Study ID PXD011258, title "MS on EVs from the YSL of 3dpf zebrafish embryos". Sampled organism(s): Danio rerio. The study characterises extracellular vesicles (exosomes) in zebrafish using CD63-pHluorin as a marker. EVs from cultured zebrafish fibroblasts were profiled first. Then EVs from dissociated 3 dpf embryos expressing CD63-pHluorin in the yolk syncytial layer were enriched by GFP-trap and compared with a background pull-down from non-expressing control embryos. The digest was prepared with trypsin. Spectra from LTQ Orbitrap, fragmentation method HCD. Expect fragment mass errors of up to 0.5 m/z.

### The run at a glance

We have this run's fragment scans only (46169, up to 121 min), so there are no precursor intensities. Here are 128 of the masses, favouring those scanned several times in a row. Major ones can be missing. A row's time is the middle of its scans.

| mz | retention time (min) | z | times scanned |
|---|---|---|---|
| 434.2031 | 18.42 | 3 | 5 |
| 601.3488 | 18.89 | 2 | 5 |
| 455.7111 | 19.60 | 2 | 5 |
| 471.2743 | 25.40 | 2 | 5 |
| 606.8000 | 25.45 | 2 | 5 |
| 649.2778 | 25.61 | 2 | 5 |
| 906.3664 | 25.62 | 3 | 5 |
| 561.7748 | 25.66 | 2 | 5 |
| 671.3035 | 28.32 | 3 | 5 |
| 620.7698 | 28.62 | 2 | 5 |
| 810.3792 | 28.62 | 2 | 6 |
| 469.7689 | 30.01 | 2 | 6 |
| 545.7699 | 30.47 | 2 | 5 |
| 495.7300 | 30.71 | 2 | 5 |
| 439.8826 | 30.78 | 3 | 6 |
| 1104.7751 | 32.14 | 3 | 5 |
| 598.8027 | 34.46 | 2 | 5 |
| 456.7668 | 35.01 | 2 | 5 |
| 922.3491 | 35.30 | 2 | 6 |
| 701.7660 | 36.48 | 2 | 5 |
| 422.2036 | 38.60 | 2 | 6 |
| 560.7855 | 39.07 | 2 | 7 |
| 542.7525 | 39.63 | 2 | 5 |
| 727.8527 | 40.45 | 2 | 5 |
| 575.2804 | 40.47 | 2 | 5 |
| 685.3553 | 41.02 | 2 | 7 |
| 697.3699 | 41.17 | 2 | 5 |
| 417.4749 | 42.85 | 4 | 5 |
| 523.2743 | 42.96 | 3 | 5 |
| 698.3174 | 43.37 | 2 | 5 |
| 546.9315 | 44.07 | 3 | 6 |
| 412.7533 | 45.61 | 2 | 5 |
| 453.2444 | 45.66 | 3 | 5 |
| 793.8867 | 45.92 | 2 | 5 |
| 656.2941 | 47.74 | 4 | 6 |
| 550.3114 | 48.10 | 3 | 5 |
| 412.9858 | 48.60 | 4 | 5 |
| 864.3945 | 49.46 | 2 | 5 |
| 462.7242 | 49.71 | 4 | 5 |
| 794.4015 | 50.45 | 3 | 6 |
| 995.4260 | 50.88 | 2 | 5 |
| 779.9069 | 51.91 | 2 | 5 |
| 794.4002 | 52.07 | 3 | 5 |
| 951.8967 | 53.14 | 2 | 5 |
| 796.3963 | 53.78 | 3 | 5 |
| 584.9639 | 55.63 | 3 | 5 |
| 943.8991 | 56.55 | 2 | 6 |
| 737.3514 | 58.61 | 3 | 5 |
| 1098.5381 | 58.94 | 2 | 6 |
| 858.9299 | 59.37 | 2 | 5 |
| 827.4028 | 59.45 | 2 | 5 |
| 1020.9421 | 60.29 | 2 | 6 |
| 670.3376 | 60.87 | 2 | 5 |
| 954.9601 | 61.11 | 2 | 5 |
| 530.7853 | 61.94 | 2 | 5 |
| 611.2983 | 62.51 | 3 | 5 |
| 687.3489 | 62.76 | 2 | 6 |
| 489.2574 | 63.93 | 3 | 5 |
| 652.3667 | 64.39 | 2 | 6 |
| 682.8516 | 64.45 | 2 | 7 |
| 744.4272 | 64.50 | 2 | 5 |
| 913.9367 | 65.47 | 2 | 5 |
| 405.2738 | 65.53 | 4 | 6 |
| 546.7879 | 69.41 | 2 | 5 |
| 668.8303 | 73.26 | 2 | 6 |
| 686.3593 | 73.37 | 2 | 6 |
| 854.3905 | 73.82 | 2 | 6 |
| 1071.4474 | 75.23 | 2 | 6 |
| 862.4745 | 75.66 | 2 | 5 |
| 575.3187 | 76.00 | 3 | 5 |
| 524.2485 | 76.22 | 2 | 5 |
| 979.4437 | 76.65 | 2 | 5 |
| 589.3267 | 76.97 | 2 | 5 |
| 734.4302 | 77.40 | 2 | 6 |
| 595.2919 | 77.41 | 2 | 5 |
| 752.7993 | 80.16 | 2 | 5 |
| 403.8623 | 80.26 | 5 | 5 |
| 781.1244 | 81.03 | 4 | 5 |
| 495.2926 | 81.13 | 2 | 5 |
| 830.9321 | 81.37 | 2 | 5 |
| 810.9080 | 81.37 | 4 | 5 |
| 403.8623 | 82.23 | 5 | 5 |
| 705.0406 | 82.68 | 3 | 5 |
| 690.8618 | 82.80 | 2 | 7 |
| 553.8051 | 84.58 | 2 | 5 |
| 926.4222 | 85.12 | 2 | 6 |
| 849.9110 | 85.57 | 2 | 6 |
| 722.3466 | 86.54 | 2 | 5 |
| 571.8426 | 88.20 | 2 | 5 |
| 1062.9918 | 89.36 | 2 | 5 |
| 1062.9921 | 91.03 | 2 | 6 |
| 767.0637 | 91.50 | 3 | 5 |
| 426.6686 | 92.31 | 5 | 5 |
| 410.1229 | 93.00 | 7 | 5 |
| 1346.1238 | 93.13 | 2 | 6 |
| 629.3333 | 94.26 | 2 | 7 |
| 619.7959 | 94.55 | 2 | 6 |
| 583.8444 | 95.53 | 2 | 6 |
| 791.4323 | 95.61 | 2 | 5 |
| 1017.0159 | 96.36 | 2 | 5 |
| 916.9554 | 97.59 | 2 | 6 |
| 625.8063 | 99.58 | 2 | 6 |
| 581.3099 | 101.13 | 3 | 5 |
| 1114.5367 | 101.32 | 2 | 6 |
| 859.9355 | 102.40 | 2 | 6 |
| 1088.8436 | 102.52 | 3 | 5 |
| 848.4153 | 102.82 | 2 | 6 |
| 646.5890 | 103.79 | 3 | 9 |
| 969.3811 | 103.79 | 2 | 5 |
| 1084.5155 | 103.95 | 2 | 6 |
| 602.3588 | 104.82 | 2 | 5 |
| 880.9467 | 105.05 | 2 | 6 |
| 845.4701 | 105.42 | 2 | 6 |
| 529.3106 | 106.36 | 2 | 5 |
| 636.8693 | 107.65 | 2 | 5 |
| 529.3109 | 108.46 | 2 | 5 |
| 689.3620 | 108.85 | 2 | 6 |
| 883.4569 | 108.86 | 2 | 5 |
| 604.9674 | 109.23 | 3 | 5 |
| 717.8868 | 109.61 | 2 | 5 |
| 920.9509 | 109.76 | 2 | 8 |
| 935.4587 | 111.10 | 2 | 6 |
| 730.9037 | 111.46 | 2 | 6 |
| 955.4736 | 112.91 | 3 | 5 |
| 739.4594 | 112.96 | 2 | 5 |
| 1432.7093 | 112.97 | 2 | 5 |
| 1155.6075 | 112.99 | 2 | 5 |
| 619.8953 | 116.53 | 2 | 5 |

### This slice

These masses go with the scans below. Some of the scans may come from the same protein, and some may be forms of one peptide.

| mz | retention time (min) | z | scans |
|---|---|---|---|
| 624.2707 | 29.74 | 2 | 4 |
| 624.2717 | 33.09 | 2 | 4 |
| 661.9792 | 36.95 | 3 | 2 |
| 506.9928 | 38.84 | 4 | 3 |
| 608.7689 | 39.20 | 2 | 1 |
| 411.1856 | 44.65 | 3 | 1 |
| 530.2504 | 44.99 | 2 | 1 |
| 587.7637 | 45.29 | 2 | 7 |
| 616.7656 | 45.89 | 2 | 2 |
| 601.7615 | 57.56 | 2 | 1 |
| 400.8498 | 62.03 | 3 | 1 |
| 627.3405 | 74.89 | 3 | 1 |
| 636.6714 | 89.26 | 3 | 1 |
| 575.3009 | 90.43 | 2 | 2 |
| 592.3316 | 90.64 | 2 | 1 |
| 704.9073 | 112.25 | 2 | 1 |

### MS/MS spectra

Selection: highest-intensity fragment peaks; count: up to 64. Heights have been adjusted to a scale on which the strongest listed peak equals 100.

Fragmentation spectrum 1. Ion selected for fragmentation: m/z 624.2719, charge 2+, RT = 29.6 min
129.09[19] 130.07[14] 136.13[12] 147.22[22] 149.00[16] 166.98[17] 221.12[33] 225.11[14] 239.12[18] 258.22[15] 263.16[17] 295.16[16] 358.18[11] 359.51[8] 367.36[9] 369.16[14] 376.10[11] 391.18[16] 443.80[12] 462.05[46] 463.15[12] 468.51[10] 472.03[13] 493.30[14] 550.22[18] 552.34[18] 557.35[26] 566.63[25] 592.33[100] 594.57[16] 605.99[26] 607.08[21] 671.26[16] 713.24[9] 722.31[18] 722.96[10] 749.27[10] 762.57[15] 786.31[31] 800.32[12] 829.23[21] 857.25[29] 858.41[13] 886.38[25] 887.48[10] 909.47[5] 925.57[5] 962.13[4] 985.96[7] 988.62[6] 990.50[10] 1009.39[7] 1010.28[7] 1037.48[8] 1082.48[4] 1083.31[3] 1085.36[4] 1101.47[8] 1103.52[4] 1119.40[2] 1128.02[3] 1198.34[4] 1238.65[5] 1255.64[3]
Putative IDs:
* DM(+15.99)VHD(+57.02)DAPFK (55%)
* DM(+15.99)VH(+57.02)DDAPFK (10%)
* DM(+15.99)VHDD(+57.02)APFK (5%)
* anything else (30%)
These differ only in where the modification sits.
Source protein: Vitellogenin 1 (vtg1, Q1LWN2), if the peptide is right
Annotated peaks (top candidate):
- 147.22: y1
- 391.18: y3
- 462.05: y4
- 749.27: y6
- 886.38: y7
- 443.80: y7^2
- 493.30: y8^2
- 263.16: b2
- 671.26: b5
- 786.31: b6
- 857.25: b7
- 1101.47: b9
- 129.09: y1-H2O
- 463.15: y4 isotope
- 858.41: b7 isotope
- 887.48: y7 isotope

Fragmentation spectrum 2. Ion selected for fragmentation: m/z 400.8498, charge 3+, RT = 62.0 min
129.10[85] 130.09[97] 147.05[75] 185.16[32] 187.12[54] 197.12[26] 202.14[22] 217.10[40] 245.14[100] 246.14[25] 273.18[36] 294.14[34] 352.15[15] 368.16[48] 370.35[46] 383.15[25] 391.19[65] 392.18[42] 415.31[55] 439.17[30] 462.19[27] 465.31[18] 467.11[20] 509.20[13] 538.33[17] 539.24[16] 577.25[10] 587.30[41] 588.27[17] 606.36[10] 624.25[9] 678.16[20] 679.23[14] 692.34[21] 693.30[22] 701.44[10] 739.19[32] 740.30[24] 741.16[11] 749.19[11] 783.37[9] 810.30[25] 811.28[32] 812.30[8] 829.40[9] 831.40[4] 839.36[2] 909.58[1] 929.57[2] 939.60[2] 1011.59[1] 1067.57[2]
Putative IDs:
* (+26.02)-DMVHDDAPFK (85%)
* anything else (15%)
Source protein: Vitellogenin 1 (vtg1, Q1LWN2)
Annotated peaks:
- 147.05: y1
- 294.14: y2
- 391.19: y3
- 462.19: y4
- 577.25: y5
- 692.34: y6
- 829.40: y7
- 415.31: y7^2
- 273.18: b2
- 509.20: b4
- 624.25: b5
- 739.19: b6
- 370.35: b6^2
- 810.30: b7
- 129.10: y1-H2O
- 130.09: y1-NH3
- 245.14: a2

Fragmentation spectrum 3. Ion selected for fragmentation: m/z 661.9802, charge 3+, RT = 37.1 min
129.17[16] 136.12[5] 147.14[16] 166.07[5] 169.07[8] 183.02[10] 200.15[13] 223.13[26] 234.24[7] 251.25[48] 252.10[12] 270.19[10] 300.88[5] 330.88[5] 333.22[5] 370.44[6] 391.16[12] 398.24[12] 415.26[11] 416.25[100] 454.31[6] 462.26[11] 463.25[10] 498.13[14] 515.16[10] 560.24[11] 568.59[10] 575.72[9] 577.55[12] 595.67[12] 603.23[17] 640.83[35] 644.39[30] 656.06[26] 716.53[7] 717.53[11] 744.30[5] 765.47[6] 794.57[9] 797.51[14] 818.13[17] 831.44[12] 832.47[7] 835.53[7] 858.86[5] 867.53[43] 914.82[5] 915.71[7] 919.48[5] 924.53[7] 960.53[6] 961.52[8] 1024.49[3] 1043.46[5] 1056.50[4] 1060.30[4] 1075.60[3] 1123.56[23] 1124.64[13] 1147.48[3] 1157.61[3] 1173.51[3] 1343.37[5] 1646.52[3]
Putative IDs:
* HLVSN(+0.98)NKDM(+15.99)VHDDAPFK (50%)
* HLVSNN(+0.98)KDM(+15.99)VHDDAPFK (40%)
* anything else (10%)
These differ only in where the modification sits.
Source protein: Vitellogenin 1 (vtg1, Q1LWN2)
Annotated peaks (top candidate):
- 147.14: y1
- 391.16: y3
- 462.26: y4
- 577.55: y5
- 415.26: y7^2
- 1075.60: y9
- 595.67: y10^2
- 818.13: y14^2
- 867.53: y15^2
- 251.25: b2
- 794.57: b7
- 1056.50: b9
- 797.51: b14^2
- 919.48: b16^2
- 129.17: y1-H2O
- 560.24: y5-NH3
- 1173.51: y10-NH3
- 765.47: y13-H2O^2
- 223.13: a2
- 656.06: precursor-H2O^3

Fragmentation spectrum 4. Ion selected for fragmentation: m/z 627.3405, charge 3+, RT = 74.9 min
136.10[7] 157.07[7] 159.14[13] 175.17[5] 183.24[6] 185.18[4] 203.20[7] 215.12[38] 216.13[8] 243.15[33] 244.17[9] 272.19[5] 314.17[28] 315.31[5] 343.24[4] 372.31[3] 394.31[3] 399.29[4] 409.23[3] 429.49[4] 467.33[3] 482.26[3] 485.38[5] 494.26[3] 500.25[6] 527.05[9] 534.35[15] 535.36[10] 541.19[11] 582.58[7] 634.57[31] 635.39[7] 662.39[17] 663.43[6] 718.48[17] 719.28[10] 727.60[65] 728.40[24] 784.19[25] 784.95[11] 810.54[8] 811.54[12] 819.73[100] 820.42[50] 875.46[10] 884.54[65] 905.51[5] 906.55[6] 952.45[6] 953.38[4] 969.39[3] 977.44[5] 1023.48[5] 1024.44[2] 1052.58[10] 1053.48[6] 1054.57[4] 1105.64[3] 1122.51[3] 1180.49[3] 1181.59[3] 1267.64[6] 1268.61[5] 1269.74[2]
Putative IDs:
* IEAIWSQFKDKPVYR (99%)
Source protein: Vitellogenin 1 (vtg1, Q1LWN2)
Annotated peaks:
- 175.17: y1
- 534.35: y4
- 662.39: y5
- 905.51: y7
- 1052.58: y8
- 527.05: y8^2
- 1267.64: y10
- 634.57: y10^2
- 727.60: y11^2
- 784.19: y12^2
- 819.73: y13^2
- 243.15: b2
- 314.17: b3
- 157.07: y1-H2O
- 718.48: y11-H2O^2
- 409.23: b4-H2O
- 215.12: a2
- 399.29: a4
- 136.10: Y immonium
- 159.14: W immonium
- 663.43: y5 isotope
- 1053.48: y8 isotope
- 1268.61: y10 isotope

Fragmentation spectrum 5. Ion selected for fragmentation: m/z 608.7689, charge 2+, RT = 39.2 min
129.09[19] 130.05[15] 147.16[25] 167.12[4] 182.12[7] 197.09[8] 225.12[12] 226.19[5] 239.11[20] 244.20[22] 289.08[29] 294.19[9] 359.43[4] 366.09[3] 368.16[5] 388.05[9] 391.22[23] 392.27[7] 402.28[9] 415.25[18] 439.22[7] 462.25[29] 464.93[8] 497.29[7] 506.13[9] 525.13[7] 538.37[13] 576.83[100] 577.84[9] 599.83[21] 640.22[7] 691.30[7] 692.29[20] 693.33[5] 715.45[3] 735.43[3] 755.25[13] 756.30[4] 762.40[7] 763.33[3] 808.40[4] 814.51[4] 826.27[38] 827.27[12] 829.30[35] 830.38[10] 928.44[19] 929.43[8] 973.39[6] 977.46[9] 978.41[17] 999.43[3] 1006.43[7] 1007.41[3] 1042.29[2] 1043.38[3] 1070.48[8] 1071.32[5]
Against scan 2, this peptide measures about 16.00 Da heavier. The peaks in common include that scan's y1, y2, y3, y4, y6, y7 and y7^2. Shifted by that mass: that scan's b2 to 289.08, b4 to 525.13, b5 to 640.22, b6 to 755.25, b7 to 826.27.
Putative IDs:
* (+26.02)-DM(+15.99)VHDDAPFK (85%)
* anything else (15%)
Source protein: Vitellogenin 1 (vtg1, Q1LWN2)
Annotated peaks:
- 147.16: y1
- 294.19: y2
- 391.22: y3
- 462.25: y4
- 692.29: y6
- 829.30: y7
- 415.25: y7^2
- 928.44: y8
- 464.93: y8^2
- 538.37: y9^2
- 289.08: b2
- 388.05: b3
- 525.13: b4
- 640.22: b5
- 755.25: b6
- 826.27: b7
- 1070.48: b9
- 129.09: y1-H2O
- 808.40: b7-H2O
- 497.29: a4
- 599.83: precursor-H2O^2
- 392.27: y3 isotope
- 693.33: y6 isotope
- 756.30: b6 isotope
- 827.27: b7 isotope
- 830.38: y7 isotope
- 929.43: y8 isotope
- 1071.32: b9 isotope

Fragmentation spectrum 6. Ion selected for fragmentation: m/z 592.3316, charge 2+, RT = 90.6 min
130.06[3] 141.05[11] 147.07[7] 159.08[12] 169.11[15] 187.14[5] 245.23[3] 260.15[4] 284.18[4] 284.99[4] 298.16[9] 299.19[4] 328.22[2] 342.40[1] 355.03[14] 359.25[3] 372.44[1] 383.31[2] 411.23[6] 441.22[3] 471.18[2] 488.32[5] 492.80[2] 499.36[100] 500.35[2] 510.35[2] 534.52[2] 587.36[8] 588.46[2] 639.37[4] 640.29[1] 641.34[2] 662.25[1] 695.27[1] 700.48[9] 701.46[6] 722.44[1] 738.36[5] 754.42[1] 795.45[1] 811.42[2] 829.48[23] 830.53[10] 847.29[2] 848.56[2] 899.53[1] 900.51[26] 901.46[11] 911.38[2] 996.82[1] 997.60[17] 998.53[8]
Putative IDs:
* DAPAQ(+0.98)IVEVLK (98%)
Source protein: Vitellogenin 1 (vtg1, Q1LWN2)
Annotated peaks:
- 147.07: y1
- 260.15: y2
- 359.25: y3
- 488.32: y4
- 587.36: y5
- 700.48: y6
- 829.48: y7
- 900.51: y8
- 997.60: y9
- 499.36: y9^2
- 187.14: b2
- 284.18: b3
- 355.03: b4
- 130.06: y1-NH3
- 811.42: y7-H2O
- 169.11: b2-H2O
- 159.08: a2
- 588.46: y5 isotope
- 830.53: y7 isotope
- 901.46: y8 isotope
- 998.53: y9 isotope

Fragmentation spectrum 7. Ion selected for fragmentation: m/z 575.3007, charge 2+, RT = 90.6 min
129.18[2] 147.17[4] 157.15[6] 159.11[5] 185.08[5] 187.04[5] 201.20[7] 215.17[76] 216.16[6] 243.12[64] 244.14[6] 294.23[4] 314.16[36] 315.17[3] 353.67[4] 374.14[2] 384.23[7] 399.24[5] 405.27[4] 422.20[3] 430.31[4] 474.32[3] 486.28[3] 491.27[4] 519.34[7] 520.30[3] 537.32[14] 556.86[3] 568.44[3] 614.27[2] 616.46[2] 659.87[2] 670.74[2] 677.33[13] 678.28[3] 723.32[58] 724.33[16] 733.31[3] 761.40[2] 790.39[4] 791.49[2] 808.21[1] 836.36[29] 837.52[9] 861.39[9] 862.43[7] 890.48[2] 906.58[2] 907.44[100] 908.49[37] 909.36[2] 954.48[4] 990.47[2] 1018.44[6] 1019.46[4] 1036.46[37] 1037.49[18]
Compared with scan 4, the neutral mass is about 730.41 Da lighter. Shared peaks include that scan's b2 and b3. Moved by the same mass: scan 4's y10 to 537.32 (y4 here).
Putative IDs:
* IEAIWS(+27.99)QFK (90%)
Source protein: Vitellogenin 1 (vtg1, Q1LWN2)
Annotated peaks:
- 147.17: y1
- 294.23: y2
- 422.20: y3
- 537.32: y4
- 723.32: y5
- 836.36: y6
- 907.44: y7
- 1036.46: y8
- 243.12: b2
- 314.16: b3
- 129.18: y1-H2O
- 405.27: y3-NH3
- 890.48: y7-NH3
- 1018.44: y8-H2O
- 215.17: a2
- 399.24: a4
- 159.11: W immonium
- 724.33: y5 isotope
- 837.52: y6 isotope
- 908.49: y7 isotope
- 1037.49: y8 isotope

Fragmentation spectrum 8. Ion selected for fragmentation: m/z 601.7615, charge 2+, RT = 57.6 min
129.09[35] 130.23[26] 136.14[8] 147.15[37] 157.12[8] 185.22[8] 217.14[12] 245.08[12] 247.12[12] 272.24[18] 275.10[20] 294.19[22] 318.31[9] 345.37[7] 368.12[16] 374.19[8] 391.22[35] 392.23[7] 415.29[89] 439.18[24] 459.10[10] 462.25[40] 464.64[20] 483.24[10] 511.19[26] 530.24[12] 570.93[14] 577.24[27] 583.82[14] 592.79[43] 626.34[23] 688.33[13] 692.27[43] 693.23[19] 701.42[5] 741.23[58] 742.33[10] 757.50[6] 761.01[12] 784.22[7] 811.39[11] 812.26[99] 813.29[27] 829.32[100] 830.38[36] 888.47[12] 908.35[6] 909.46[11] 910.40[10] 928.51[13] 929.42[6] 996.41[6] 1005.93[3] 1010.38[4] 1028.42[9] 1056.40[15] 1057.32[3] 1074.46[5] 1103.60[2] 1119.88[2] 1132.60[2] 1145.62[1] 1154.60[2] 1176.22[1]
Compared with scan 2, this peptide measures about 1.98 Da heavier. Recurring here: scan 2's y1, y2, y3, y4, y5, y6, y7 and y7^2.
Putative IDs:
* (+27.99)-DMVHDDAPFK (80%)
* anything else (20%)
Source protein: Vitellogenin 1 (vtg1, Q1LWN2), if the peptide is right
Annotated peaks:
- 147.15: y1
- 294.19: y2
- 391.22: y3
- 462.25: y4
- 577.24: y5
- 692.27: y6
- 829.32: y7
- 415.29: y7^2
- 928.51: y8
- 464.64: y8^2
- 530.24: y9^2
- 275.10: b2
- 511.19: b4
- 626.34: b5
- 741.23: b6
- 812.26: b7
- 909.46: b8
- 1056.40: b9
- 129.09: y1-H2O
- 811.39: y7-H2O
- 247.12: a2
- 483.24: a4
- 784.22: a7
- 1028.42: a9
- 592.79: precursor-H2O^2
- 392.23: y3 isotope
- 693.23: y6 isotope
- 742.33: b6 isotope
- 813.29: b7 isotope
- 830.38: y7 isotope
- 929.42: y8 isotope
- 1057.32: b9 isotope

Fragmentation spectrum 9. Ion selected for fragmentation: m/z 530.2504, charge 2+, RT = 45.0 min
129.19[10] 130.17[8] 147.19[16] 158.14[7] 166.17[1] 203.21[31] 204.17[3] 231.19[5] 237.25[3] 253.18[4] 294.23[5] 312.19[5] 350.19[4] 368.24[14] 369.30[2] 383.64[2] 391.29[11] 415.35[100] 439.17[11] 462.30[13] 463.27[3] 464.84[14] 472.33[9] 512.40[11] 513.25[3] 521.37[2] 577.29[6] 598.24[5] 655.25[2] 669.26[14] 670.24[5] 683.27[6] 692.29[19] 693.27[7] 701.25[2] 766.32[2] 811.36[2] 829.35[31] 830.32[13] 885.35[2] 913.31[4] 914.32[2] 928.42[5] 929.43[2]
Relative to scan 2, this peptide measures about 141.04 Da lighter. Recurring here: that scan's y1, y2, y3, y4, y5, y6, y7 and y7^2. Shifted by that mass: that scan's b4 to 368.24 (b3 here), b6 to 598.24 (b5 here), b7 to 669.26 (b6 here).
Putative IDs:
* MVHDDAPFK (99%)
Source protein: Vitellogenin 1 (vtg1, Q1LWN2)
Annotated peaks:
- 147.19: y1
- 294.23: y2
- 391.29: y3
- 462.30: y4
- 577.29: y5
- 692.29: y6
- 829.35: y7
- 415.35: y7^2
- 928.42: y8
- 464.84: y8^2
- 231.19: b2
- 368.24: b3
- 598.24: b5
- 669.26: b6
- 766.32: b7
- 383.64: b7^2
- 913.31: b8
- 129.19: y1-H2O
- 811.36: y7-H2O
- 350.19: b3-H2O
- 203.21: a2
- 521.37: precursor-H2O^2
- 369.30: b3 isotope
- 463.27: y4 isotope
- 670.24: b6 isotope
- 693.27: y6 isotope
- 830.32: y7 isotope
- 914.32: b8 isotope
- 929.43: y8 isotope

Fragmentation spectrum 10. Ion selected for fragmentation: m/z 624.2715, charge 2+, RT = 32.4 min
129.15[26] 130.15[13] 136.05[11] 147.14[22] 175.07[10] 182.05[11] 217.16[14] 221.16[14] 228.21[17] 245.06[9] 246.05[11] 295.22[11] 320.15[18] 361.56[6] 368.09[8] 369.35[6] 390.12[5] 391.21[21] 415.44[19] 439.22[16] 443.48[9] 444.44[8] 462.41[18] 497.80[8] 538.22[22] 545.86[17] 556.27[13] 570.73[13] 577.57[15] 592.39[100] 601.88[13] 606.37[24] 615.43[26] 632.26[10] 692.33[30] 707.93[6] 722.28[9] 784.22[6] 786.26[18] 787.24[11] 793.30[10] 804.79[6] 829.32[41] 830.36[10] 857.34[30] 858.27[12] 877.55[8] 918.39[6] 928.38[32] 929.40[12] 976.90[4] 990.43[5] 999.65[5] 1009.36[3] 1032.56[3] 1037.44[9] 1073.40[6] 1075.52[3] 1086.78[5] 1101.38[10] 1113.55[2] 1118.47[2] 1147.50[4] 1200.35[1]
Against scan 5, this peptide measures about 31.01 Da heavier. Shared peaks include that scan's y1, y4, y6, y7, y7^2 and y8. Moved by the same mass: that scan's b2 to 320.15, b4 to 556.27, b6 to 786.26, b7 to 857.34, b9 to 1101.38.
Putative IDs:
* (+57.02)-DM(+15.99)VHDDAPFK (55%)
* D(+57.02)M(+15.99)VHDDAPFK (35%)
These differ only in where the modification sits.
Source protein: Vitellogenin 1 (vtg1, Q1LWN2)
Annotated peaks (top candidate):
- 147.14: y1
- 462.41: y4
- 692.33: y6
- 829.32: y7
- 415.44: y7^2
- 928.38: y8
- 1075.52: y9
- 320.15: b2
- 556.27: b4
- 786.26: b6
- 857.34: b7
- 1101.38: b9
- 129.15: y1-H2O
- 538.22: b4-H2O
- 1073.40: a9
- 391.21: y3 or a3
- 615.43: precursor-H2O^2
- 787.24: b6 isotope
- 830.36: y7 isotope
- 858.27: b7 isotope
- 929.40: y8 isotope

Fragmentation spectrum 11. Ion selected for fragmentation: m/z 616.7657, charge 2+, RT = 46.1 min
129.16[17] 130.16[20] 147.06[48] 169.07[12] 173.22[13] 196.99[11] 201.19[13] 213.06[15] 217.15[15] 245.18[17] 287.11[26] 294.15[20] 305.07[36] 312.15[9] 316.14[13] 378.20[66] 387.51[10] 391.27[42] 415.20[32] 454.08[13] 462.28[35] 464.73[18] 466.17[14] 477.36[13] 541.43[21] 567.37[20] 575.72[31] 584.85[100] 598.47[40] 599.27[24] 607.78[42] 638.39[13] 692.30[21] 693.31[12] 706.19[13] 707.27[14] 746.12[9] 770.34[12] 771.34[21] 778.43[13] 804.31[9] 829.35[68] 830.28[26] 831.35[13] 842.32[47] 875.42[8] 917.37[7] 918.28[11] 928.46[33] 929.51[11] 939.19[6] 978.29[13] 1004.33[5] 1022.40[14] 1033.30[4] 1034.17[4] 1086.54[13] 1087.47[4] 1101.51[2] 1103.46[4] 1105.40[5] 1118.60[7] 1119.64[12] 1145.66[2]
Relative to scan 5, this peptide measures about 15.99 Da heavier. The peaks in common include scan 5's y2, y3, y4, y6, y7, y7^2, y8 and y8^2. Moved by the same mass: that scan's b2 to 305.07, b6 to 771.34, b7 to 842.32, b9 to 1086.54.
Putative IDs:
* (+42.01)-DM(+15.99)VHDDAPFK (75%)
* anything else (25%)
Source protein: Vitellogenin 1 (vtg1, Q1LWN2), if the peptide is right
Annotated peaks:
- 147.06: y1
- 294.15: y2
- 391.27: y3
- 462.28: y4
- 692.30: y6
- 829.35: y7
- 415.20: y7^2
- 928.46: y8
- 464.73: y8^2
- 305.07: b2
- 771.34: b6
- 842.32: b7
- 939.19: b8
- 1086.54: b9
- 129.16: y1-H2O
- 287.11: b2-H2O
- 130.16: a1 or y1-NH3
- 607.78: precursor-H2O^2
- 693.31: y6 isotope
- 830.28: y7 isotope
- 929.51: y8 isotope
- 1087.47: b9 isotope

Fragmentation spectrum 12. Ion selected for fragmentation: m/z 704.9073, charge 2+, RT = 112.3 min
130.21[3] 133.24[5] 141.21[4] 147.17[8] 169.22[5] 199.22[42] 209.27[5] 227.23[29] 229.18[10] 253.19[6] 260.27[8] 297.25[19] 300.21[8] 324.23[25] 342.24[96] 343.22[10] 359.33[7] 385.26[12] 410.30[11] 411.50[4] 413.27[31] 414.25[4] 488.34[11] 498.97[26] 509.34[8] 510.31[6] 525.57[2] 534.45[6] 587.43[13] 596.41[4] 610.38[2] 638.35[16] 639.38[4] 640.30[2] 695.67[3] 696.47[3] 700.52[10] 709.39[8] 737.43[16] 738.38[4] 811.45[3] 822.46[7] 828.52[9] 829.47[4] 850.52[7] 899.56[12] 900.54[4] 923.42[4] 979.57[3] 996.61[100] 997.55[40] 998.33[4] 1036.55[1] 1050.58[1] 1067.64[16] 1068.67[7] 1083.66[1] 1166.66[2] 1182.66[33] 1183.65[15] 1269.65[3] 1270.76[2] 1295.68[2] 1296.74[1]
Against scan 6, the neutral mass is about 225.15 Da heavier. Shared peaks include that scan's y1, y2, y3, y4, y5, y6 and y9^2.
Putative IDs:
* (+26.02)-ISDAPAQIVEVLK (85%)
* anything else (15%)
Source protein: Vitellogenin 1 (vtg1, Q1LWN2)
Annotated peaks:
- 147.17: y1
- 260.27: y2
- 359.33: y3
- 488.34: y4
- 587.43: y5
- 700.52: y6
- 828.52: y7
- 899.56: y8
- 996.61: y9
- 498.97: y9^2
- 1067.64: y10
- 534.45: y10^2
- 1182.66: y11
- 1269.65: y12
- 227.23: b2
- 342.24: b3
- 413.27: b4
- 510.31: b5
- 709.39: b7
- 822.46: b8
- 1050.58: b10
- 130.21: y1-NH3
- 811.45: y7-NH3
- 979.57: y9-NH3
- 209.27: b2-H2O
- 324.23: b3-H2O
- 199.22: a2
- 385.26: a4
- 414.25: b4 isotope
- 829.47: y7 isotope
- 900.54: y8 isotope
- 997.55: y9 isotope
- 1068.67: y10 isotope
- 1183.65: y11 isotope
- 1270.76: y12 isotope

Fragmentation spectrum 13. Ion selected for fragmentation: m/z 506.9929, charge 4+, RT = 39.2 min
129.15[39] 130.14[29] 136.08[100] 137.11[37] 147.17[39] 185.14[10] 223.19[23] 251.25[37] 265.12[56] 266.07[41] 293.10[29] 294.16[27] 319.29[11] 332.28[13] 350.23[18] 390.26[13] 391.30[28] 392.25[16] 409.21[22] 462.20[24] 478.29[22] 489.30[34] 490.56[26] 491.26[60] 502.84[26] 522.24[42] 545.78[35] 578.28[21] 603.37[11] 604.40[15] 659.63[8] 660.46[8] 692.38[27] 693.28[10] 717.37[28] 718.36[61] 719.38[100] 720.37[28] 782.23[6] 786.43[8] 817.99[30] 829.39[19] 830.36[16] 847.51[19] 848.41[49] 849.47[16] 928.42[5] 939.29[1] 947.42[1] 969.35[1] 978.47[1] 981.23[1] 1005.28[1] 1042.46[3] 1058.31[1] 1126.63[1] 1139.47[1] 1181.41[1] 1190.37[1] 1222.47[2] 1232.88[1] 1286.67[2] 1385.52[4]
Against scan 5, this peptide measures about 808.42 Da heavier. Recurring here: that scan's y1, y3, y4, y6, y7 and y8.
Putative IDs:
* HLVENNKDM(+15.99)VHDDAPFK (90%)
Source protein: a variant or close relative of Vitellogenin 1 (vtg1, Q1LWN2)
Annotated peaks:
- 147.17: y1
- 391.30: y3
- 462.20: y4
- 692.38: y6
- 829.39: y7
- 928.42: y8
- 659.63: y11^2
- 251.25: b2
- 350.23: b3
- 782.23: b13^2
- 522.24: b13^3
- 817.99: b14^2
- 545.78: b14^3
- 578.28: b15^3
- 129.15: y1-H2O
- 332.28: b3-H2O
- 223.19: a2
- 502.84: precursor-H2O^4
- 693.28: y6 isotope

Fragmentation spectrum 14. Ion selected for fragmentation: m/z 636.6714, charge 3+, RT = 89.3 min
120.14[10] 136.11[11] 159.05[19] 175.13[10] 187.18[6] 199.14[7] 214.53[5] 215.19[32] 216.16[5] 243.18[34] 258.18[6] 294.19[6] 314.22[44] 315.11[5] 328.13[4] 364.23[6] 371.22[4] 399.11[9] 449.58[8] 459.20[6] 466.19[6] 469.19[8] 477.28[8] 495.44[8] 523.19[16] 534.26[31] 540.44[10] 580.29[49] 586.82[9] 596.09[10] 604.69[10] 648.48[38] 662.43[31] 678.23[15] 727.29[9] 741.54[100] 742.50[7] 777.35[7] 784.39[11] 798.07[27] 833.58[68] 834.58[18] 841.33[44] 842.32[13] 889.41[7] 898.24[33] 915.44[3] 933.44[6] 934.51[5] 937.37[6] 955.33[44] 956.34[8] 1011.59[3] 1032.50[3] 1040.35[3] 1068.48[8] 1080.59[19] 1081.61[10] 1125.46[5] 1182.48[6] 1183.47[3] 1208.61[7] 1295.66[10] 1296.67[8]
Compared with scan 4, this peptide measures about 27.99 Da heavier. Recurring here: that scan's b2, b3, y1, y4 and y5. Moved by the same mass, divided by the ion's charge: scan 4's y7 to 933.44, y8 to 1080.59, y10 to 1295.66, y10^2 to 648.48, y11^2 to 741.54.
Putative IDs:
* IEAIWSQFK(+27.99)DKPVYR (90%)
Source protein: Vitellogenin 1 (vtg1, Q1LWN2)
Annotated peaks:
- 175.13: y1
- 534.26: y4
- 662.43: y5
- 777.35: y6
- 933.44: y7
- 1080.59: y8
- 1208.61: y9
- 604.69: y9^2
- 1295.66: y10
- 648.48: y10^2
- 741.54: y11^2
- 798.07: y12^2
- 833.58: y13^2
- 898.24: y14^2
- 243.18: b2
- 314.22: b3
- 915.44: y7-H2O
- 727.29: b12-H2O^2
- 215.19: a2
- 120.14: F immonium
- 136.11: Y immonium
- 159.05: W immonium
- 934.51: y7 isotope
- 1081.61: y8 isotope
- 1296.67: y10 isotope

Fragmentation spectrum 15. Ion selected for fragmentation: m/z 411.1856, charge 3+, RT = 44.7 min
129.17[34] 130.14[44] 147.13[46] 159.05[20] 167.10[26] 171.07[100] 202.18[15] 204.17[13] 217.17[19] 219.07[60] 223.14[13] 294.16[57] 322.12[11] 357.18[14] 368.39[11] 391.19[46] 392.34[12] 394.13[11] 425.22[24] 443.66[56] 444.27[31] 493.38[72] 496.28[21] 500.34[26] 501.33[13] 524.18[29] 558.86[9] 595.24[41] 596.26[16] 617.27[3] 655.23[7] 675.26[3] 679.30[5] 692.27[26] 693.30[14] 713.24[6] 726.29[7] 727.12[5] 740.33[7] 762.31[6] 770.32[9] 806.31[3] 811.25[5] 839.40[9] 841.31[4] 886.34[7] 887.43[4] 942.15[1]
Relative to scan 2, this peptide measures about 31.01 Da heavier. The peaks in common include that scan's y1, y2, y3 and y6. Shifted by that mass: that scan's b5 to 655.23, b6 to 770.32, b7 to 841.31.
Putative IDs:
* DMVH(+57.02)DDAPFK (75%)
* anything else (25%)
Source protein: Vitellogenin 1 (vtg1, Q1LWN2), if the peptide is right
Annotated peaks:
- 147.13: y1
- 294.16: y2
- 391.19: y3
- 692.27: y6
- 886.34: y7
- 443.66: y7^2
- 493.38: y8^2
- 558.86: y9^2
- 655.23: b5
- 770.32: b6
- 841.31: b7
- 129.17: y1-H2O
- 675.26: y6-NH3
- 219.07: a2
- 392.34: y3 isotope
- 693.30: y6 isotope
- 887.43: y7 isotope

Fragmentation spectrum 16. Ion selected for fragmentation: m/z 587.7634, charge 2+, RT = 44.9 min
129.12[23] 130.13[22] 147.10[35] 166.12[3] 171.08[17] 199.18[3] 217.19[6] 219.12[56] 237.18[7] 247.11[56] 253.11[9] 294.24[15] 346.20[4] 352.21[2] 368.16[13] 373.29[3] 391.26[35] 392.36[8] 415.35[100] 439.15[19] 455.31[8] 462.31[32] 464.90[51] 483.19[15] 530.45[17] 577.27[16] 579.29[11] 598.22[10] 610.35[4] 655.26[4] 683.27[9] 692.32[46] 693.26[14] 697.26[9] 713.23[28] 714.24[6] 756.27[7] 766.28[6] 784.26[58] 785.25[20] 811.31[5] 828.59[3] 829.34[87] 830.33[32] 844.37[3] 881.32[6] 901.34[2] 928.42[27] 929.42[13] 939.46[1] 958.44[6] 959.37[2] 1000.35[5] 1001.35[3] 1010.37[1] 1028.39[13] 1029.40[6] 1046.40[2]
Against scan 2, this peptide measures about 26.02 Da lighter. Shared peaks include that scan's y1, y2, y3, y4, y5, y6, y7 and y7^2. Shifted by that mass: that scan's b2 to 247.11, b4 to 483.19, b5 to 598.22, b6 to 713.23, b7 to 784.26.
Putative IDs:
* DMVHDDAPFK (99%)
Source protein: Vitellogenin 1 (vtg1, Q1LWN2)
Annotated peaks:
- 147.10: y1
- 294.24: y2
- 391.26: y3
- 462.31: y4
- 577.27: y5
- 692.32: y6
- 829.34: y7
- 415.35: y7^2
- 928.42: y8
- 464.90: y8^2
- 530.45: y9^2
- 247.11: b2
- 346.20: b3
- 483.19: b4
- 598.22: b5
- 713.23: b6
- 784.26: b7
- 881.32: b8
- 1028.39: b9
- 129.12: y1-H2O
- 373.29: y3-H2O
- 811.31: y7-H2O
- 766.28: b7-H2O
- 1010.37: b9-H2O
- 219.12: a2
- 756.27: a7
- 1000.35: a9
- 392.36: y3 isotope
- 693.26: y6 isotope
- 714.24: b6 isotope
- 785.25: b7 isotope
- 830.33: y7 isotope
- 929.42: y8 isotope
- 1029.40: b9 isotope

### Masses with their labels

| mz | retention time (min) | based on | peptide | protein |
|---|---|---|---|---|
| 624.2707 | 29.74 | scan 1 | DM(+15.99)VHD(+57.02)DAPFK (uncertain) | vtg1, if the peptide is right |
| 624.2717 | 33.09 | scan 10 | (+57.02)-DM(+15.99)VHDDAPFK (site uncertain) | vtg1 |
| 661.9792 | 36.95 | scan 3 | HLVSN(+0.98)NKDM(+15.99)VHDDAPFK (site uncertain) | vtg1 |
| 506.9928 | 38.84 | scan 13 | HLVENNKDM(+15.99)VHDDAPFK | a variant or close relative of vtg1 |
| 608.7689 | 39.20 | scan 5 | (+26.02)-DM(+15.99)VHDDAPFK | vtg1 |
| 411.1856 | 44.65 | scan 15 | DMVH(+57.02)DDAPFK (uncertain) | vtg1, if the peptide is right |
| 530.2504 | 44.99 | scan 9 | MVHDDAPFK | vtg1 |
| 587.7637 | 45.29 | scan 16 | DMVHDDAPFK | vtg1 |
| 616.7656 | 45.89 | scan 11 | (+42.01)-DM(+15.99)VHDDAPFK (uncertain) | vtg1, if the peptide is right |
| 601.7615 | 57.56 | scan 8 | (+27.99)-DMVHDDAPFK (uncertain) | vtg1, if the peptide is right |
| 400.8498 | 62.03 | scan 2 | (+26.02)-DMVHDDAPFK | vtg1 |
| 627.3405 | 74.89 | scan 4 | IEAIWSQFKDKPVYR | vtg1 |
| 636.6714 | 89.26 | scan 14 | IEAIWSQFK(+27.99)DKPVYR | vtg1 |
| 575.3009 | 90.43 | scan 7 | IEAIWS(+27.99)QFK | vtg1 |
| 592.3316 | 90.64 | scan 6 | DAPAQ(+0.98)IVEVLK | vtg1 |
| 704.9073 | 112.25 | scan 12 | (+26.02)-ISDAPAQIVEVLK | vtg1 |

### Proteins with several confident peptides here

- Scans 2, 3, 4, 5, 6, 7, 9, 10, 12, 13, 14 and 16: 8 peptides of Vitellogenin 1 (vtg1, Q1LWN2) or of its close relatives. Scans 1, 8, 11 and 15 may belong here too.